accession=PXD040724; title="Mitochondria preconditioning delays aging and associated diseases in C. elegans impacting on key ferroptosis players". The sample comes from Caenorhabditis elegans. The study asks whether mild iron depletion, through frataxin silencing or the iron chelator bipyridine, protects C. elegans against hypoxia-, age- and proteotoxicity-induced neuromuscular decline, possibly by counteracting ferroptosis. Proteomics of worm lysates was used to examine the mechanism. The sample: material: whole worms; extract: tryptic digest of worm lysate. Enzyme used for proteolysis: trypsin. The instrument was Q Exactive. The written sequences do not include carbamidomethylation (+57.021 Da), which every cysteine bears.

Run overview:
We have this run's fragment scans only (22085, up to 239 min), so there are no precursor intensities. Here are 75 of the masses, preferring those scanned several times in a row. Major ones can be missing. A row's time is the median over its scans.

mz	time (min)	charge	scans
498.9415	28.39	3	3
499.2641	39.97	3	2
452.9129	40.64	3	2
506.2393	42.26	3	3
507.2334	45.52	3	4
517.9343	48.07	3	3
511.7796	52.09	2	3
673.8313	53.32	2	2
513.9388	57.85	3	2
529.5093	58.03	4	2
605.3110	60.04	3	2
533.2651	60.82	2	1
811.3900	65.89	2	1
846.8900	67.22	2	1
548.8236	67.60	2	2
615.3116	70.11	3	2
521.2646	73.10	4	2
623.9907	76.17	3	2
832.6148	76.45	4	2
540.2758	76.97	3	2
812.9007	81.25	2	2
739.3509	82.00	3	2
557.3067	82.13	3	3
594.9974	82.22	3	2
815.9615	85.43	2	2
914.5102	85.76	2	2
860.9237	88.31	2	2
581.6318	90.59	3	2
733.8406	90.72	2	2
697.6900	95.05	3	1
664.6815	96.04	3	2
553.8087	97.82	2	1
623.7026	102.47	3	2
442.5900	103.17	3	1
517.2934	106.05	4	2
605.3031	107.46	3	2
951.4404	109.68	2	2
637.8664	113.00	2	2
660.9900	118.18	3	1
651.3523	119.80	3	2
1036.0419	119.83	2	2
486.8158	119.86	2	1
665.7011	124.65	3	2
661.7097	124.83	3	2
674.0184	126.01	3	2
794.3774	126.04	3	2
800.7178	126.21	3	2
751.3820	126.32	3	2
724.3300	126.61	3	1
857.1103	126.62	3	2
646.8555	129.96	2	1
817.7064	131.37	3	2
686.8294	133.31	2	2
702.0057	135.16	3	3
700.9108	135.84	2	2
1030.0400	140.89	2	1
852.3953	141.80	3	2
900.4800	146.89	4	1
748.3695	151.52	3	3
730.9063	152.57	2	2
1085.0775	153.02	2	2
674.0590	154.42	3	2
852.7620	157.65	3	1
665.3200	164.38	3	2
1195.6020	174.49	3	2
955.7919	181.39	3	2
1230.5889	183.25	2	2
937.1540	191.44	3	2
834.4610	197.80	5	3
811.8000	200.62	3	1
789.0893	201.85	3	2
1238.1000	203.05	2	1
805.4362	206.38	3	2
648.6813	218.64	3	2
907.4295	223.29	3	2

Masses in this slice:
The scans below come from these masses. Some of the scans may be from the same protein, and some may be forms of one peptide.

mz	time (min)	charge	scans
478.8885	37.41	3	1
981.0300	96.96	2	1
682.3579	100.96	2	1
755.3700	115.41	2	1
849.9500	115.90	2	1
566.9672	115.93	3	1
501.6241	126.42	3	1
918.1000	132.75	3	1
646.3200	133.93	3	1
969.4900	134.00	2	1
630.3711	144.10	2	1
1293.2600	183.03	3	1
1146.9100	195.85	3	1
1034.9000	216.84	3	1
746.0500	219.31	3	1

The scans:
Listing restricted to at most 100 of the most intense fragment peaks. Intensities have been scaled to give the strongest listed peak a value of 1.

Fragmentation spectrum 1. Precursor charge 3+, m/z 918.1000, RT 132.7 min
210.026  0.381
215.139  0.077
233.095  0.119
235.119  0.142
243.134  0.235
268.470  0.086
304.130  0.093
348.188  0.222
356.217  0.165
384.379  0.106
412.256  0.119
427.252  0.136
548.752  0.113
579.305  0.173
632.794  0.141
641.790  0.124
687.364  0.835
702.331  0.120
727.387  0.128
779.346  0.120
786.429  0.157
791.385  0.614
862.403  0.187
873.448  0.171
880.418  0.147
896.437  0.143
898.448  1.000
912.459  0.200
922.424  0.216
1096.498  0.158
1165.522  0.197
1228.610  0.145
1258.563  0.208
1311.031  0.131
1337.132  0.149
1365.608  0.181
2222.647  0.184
Likeliest peptide: AMTLNYQHHWIVDNMPVTFCFK (strong)
From: Transmembrane 9 superfamily member (tag-123, O17388)
Annotation:
898.448 y7
348.188 internal VTF
1258.563 y10
862.403 b14^2
1096.498 b9
641.790 b10^2
702.331 y5
548.752 b9^2
304.130 b3

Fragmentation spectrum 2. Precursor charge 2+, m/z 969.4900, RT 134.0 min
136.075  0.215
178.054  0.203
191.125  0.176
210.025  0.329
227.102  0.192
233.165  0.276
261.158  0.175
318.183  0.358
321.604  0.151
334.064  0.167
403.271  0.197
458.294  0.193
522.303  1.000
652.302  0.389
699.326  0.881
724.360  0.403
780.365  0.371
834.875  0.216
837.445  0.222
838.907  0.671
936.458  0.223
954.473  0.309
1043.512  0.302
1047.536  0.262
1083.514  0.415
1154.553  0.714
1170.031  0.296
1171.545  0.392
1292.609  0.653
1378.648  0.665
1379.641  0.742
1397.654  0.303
Likeliest peptide: FLGLQSHADMISDSLFR at M+1 (very strong)
From: Isocitrate dehydrogenase [NAD] subunit, mitochondrial (idhg-1, Q20049)
Annotation:
522.303 y4
699.326 b13-H2O^2
1379.641 y12 M+1
1154.553 y10
838.907 y15^2
1378.648 y12
1083.514 y9
724.360 y6
318.183 b3
1397.654 b13-H2O
233.165 a2
837.445 y7
261.158 b2

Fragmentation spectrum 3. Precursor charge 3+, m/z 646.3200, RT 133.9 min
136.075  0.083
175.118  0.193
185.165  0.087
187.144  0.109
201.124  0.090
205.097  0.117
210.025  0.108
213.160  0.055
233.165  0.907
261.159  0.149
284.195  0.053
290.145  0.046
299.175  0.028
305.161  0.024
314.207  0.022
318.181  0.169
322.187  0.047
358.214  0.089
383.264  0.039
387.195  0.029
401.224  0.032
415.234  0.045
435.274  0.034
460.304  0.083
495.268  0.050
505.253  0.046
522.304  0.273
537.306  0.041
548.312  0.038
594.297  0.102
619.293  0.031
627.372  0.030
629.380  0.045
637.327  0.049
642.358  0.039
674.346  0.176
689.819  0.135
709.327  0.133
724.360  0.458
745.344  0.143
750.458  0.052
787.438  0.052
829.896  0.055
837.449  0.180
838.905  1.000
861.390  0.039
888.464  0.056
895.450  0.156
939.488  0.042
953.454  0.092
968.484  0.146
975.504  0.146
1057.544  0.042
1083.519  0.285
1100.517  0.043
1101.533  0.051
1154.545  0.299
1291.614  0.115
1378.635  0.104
Likeliest peptide: FLGLQSHADMISDSLFR (strong)
From: Isocitrate dehydrogenase [NAD] subunit, mitochondrial (idhg-1, Q20049)
Annotation:
838.905 y15^2
233.165 a2
724.360 y6
1154.545 y10
1083.519 y9
522.304 y4
175.118 y1
837.449 y7
318.181 b3
895.450 y16^2
261.159 b2
968.484 y8
745.344 y13-NH3^2
689.819 y12^2
1291.614 y11
1378.635 y12
201.124 internal IS
829.896 y15-H2O^2
284.195 internal LGL
637.327 y5
322.187 y2
1100.517 b10
435.274 y3
305.161 y2-NH3

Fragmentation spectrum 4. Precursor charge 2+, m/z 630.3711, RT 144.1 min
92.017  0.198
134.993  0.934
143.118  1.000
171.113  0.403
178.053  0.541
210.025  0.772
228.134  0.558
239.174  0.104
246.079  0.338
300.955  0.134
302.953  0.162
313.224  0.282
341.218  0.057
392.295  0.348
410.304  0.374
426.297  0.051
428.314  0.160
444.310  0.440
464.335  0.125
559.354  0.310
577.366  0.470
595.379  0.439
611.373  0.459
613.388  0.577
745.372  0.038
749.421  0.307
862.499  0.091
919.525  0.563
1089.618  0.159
Likeliest peptide: GIGLGLVQEFVK (strong)
From: DeHydrogenases, Short chain (C55A6.6, O17721)
Annotation:
143.118 a2
919.525 y8
228.134 b3
171.113 b2
749.421 y6
313.224 a4
862.499 y7
341.218 b4

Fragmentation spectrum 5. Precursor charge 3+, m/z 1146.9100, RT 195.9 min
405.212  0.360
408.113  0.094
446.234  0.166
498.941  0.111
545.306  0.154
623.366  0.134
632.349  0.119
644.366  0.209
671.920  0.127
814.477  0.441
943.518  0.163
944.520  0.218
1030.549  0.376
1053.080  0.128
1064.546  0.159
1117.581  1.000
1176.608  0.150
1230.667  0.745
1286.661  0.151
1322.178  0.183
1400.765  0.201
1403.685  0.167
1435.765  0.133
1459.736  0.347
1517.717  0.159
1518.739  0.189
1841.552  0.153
Likeliest peptide: no confident match

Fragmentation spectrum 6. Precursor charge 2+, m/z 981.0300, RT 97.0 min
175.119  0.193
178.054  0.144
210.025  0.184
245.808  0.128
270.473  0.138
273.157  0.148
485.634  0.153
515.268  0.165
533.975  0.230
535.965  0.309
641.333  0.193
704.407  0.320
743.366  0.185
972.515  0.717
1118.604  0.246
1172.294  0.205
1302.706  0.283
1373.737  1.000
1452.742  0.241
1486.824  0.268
Likeliest peptide: NTGTTLAGKDLANPTAFIR (strong)
From: Isocitrate dehydrogenase [NAD] subunit, mitochondrial (idhg-1, Q20049)
Annotation:
1373.737 y13
972.515 prec-NH3^2
704.407 y6
1302.706 y12
1486.824 y14
175.119 y1
641.333 b7-H2O

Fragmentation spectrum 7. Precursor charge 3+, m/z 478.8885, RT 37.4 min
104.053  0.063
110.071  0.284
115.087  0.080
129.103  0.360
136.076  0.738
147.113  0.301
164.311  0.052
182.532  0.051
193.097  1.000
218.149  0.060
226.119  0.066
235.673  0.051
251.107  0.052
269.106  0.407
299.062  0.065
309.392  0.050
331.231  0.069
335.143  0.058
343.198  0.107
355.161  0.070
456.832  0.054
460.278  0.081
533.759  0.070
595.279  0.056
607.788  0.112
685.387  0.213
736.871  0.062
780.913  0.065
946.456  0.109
Likeliest peptide: GYMHTCPQELAK (very strong)
From: Mitochondrial cytochrome c oxidase subunit VIc/VIIs domain-containing protein (cox-6c, O76367)
Annotation:
193.097 a2
136.076 imm. Y
269.106 internal MH
129.103 y1-H2O
147.113 y1
110.071 imm. H
685.387 y6
607.788 y10^2
946.456 y8
343.198 y6^2
460.278 y4
533.759 y9-NH3^2
355.161 internal PQE
331.231 y3
226.119 internal PQ
104.053 imm. M
218.149 y2

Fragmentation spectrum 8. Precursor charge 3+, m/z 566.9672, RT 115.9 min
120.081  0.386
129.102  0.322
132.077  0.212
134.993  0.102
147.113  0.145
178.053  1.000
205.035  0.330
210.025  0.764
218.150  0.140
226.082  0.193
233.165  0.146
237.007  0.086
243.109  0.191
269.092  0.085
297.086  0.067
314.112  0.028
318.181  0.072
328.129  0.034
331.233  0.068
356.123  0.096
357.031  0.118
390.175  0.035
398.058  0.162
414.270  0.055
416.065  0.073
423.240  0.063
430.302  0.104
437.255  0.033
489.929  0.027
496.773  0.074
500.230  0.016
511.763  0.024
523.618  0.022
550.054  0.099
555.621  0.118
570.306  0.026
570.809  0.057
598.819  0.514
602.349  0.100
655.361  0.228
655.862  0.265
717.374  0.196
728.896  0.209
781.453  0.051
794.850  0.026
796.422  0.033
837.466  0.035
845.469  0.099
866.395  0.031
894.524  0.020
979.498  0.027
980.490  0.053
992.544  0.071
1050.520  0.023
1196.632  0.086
Likeliest peptide: NQFIGFFKDGDVLAK (very strong)
From: Calponin homology domain-containing protein (chdp-1, P91027)
Annotation:
598.819 y11^2
120.081 imm. F
129.102 y1-H2O
655.862 y12^2 M+1
655.361 y12^2
728.896 y13^2
717.374 y7
226.082 b2-NH3
243.109 b2
147.113 y1
218.150 y2
430.302 y4
602.349 y6
845.469 y8
1196.632 y11
496.773 y9^2
318.181 internal FIG
992.544 y9
331.233 y3
423.240 y8^2
390.175 b3
570.306 y10^2

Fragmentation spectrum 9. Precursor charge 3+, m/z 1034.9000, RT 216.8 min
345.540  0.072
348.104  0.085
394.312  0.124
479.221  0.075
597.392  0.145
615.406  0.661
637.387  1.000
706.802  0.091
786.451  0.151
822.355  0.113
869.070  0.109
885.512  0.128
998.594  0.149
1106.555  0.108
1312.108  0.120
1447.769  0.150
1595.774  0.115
Likeliest peptide: SIDSFVTKVEEIVGSDGLNLLVNNAGIAVK at M+1 (weak)
From: DeHydrogenases, Short chain (C55A6.6, O17721), if the peptide is right
Annotation:
786.451 y8
1447.769 b13
998.594 y10
885.512 y9
1106.555 b10

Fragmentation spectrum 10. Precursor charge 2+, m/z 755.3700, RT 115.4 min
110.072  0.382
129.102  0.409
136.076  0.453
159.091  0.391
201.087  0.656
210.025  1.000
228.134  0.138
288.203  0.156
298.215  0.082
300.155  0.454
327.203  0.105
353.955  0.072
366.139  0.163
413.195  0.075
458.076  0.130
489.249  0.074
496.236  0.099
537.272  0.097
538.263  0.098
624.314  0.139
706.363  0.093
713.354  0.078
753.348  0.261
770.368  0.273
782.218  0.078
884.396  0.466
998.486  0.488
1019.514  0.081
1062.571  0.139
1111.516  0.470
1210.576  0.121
Likeliest peptide: AEVVNLMESAGFSR (very strong)
From: Structural maintenance of chromosomes protein 3 (smc-3, B2FDA8)
Annotation:
201.087 b2
1111.516 y10
884.396 y8
300.155 b3
753.348 y7
624.314 y6
1210.576 y11
327.203 internal VNL
496.236 b5-NH3
537.272 y5

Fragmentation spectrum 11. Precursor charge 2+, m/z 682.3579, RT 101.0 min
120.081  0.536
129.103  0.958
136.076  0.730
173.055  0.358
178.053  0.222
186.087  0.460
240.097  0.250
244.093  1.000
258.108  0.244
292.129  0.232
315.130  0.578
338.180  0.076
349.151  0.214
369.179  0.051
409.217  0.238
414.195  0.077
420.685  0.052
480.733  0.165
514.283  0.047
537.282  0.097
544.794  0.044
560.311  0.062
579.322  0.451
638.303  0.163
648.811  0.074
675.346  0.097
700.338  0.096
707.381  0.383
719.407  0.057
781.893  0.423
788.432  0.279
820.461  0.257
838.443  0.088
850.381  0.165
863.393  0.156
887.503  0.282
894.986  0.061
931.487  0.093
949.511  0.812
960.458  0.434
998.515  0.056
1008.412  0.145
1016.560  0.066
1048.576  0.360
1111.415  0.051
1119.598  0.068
Likeliest peptide: ANYQVIDWVQK (strong)
From: Calponin homology domain-containing protein (chdp-1, P91027)
Annotation:
129.103 y1-H2O
136.076 imm. Y
186.087 b2
887.503 y7
788.432 y6
349.151 b3
675.346 y5
338.180 y5^2
Probable co-eluting peptide: DGAAVELQGLAYR [z=2] - b2 173.055, b3 244.093, b4 315.130, y3 409.217, b5 414.195, y5 579.322, y6 707.381, y8 949.511, y9 1048.576

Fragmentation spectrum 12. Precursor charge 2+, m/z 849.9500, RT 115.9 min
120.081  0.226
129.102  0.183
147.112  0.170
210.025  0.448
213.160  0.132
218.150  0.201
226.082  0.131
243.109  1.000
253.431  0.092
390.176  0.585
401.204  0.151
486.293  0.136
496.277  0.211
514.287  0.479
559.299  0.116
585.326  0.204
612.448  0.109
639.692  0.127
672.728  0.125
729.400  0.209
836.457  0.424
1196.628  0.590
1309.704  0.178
The same neutral mass as scan 8, in a different charge state and at about the same time. The peaks in common include scan 8's b2, b3, y1, y2 and y11.
Likeliest peptide: NQFIGFFKDGDVLAK (strong)
From: Calponin homology domain-containing protein (chdp-1, P91027)
Annotation:
243.109 b2
1196.628 y11
390.176 b3
120.081 imm. F
585.326 y6-NH3
218.150 y2
129.102 y1-H2O
1309.704 y12
147.112 y1
213.160 internal VL
226.082 b2-NH3

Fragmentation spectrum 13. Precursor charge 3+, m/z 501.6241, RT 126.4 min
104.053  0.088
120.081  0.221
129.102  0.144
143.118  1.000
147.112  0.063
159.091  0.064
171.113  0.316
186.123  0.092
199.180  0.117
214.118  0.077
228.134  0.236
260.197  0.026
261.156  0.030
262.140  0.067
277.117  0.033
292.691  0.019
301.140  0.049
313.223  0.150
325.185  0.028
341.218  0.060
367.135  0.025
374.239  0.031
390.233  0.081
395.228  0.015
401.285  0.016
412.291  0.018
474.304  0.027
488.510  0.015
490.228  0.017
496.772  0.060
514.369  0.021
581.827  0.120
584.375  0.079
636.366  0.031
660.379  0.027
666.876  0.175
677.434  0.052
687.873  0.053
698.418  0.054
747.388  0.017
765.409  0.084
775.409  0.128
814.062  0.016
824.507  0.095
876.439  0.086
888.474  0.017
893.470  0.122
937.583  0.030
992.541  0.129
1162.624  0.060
Compared with scan 4, this peptide measures about 243.12 Da heavier. Recurring here: that scan's b2, b3 and b4. Shifted by that mass: that scan's y6 to 992.541 (y8 here), y8 to 1162.624 (y10 here).
Likeliest peptide: GIGLGLVQEFVKDK (very strong)
From: DeHydrogenases, Short chain (C55A6.6, O17721)
Annotation:
143.118 a2
171.113 b2
228.134 b3
120.081 imm. F
666.876 y12^2
313.223 a4
129.102 y1-H2O
992.541 y8
893.470 y7
581.827 y10^2
876.439 y7-NH3
765.409 y6
390.233 y3
262.140 y2
147.112 y1
341.218 b4
1162.624 y10
496.772 y8^2
277.117 internal EF
636.366 y5
Probable co-eluting peptide: NVFENVVNPILNK [z=3] - b2 214.118, y2 261.156, y3 374.239, b4 490.228, y5 584.375, y6 698.418

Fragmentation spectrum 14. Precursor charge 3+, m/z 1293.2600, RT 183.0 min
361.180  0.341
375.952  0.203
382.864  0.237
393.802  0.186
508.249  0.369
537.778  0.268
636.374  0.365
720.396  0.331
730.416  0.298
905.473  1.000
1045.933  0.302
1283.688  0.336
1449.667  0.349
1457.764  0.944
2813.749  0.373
Likeliest peptide: SVIPYEYHSFDFCTVNEDESPVENLGQVLFGER at M+1 (weak) or SVIPYEYHSFDFCTVN[Deamidated]EDESPVENLGQVLFGER (very weak)
From: Transmembrane 9 superfamily member (tag-123, O17388), if the peptide is right
Annotation for the first candidate:
905.473 y8
1457.764 y13
508.249 y4
361.180 y3
720.396 y6

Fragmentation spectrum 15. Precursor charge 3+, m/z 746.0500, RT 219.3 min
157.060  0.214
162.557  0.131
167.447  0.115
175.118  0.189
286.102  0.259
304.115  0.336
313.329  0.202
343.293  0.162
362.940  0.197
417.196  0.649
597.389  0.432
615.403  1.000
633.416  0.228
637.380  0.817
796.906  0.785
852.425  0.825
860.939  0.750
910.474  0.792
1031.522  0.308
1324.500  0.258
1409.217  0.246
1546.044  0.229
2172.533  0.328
Likeliest peptide: SSELVQSVLDFIEKELEDR (strong)
From: Isocitrate dehydrogenase [NAD] subunit, mitochondrial (idhg-1, Q20049)
Annotation:
852.425 y14-NH3^2
910.474 y15^2
796.906 y13^2
860.939 y14^2
417.196 b4
304.115 b3
1031.522 y8
286.102 b3-H2O
157.060 b2-H2O
175.118 y1

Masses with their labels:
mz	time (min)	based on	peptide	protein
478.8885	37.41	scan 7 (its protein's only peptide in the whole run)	GYMHTCPQELAK	cox-6c (rests on one peptide)
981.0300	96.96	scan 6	NTGTTLAGKDLANPTAFIR	idhg-1
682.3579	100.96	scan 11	ANYQVIDWVQK	chdp-1
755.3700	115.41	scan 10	AEVVNLMESAGFSR	smc-3
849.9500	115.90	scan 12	NQFIGFFKDGDVLAK	chdp-1
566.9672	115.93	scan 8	NQFIGFFKDGDVLAK	chdp-1
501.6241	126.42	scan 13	GIGLGLVQEFVKDK	C55A6.6
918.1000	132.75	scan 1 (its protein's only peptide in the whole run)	AMTLNYQHHWIVDNMPVTFCFK	tag-123 (rests on one peptide)
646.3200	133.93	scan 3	FLGLQSHADMISDSLFR	idhg-1
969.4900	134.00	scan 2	FLGLQSHADMISDSLFR at M+1	idhg-1
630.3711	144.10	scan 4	GIGLGLVQEFVK	C55A6.6
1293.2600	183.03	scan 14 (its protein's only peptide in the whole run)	SVIPYEYHSFDFCTVNEDESPVENLGQVLFGER at M+1 (only a guess)	tag-123, if the peptide is right (rests on one peptide)
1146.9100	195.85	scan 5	not assigned	-
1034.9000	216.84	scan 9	SIDSFVTKVEEIVGSDGLNLLVNNAGIAVK at M+1 (uncertain)	C55A6.6, if the peptide is right
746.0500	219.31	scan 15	SSELVQSVLDFIEKELEDR	idhg-1

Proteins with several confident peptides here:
- Scans 2, 3, 6 and 15: 3 peptides of Isocitrate dehydrogenase [NAD] subunit, mitochondrial (idhg-1, Q20049). These scans cover residues 314-332, 340-356 and 374-392 of its 396 residues.
- Scans 4 and 13: 2 peptides of DeHydrogenases, Short chain (C55A6.6, O17721). These scans cover residues 14-27 of its 250 residues. Scan 9 may belong here too.
- Scans 8, 11 and 12: 2 peptides of Calponin homology domain-containing protein (chdp-1, P91027). These scans cover residues 123-133 and 155-169 of its 338 residues.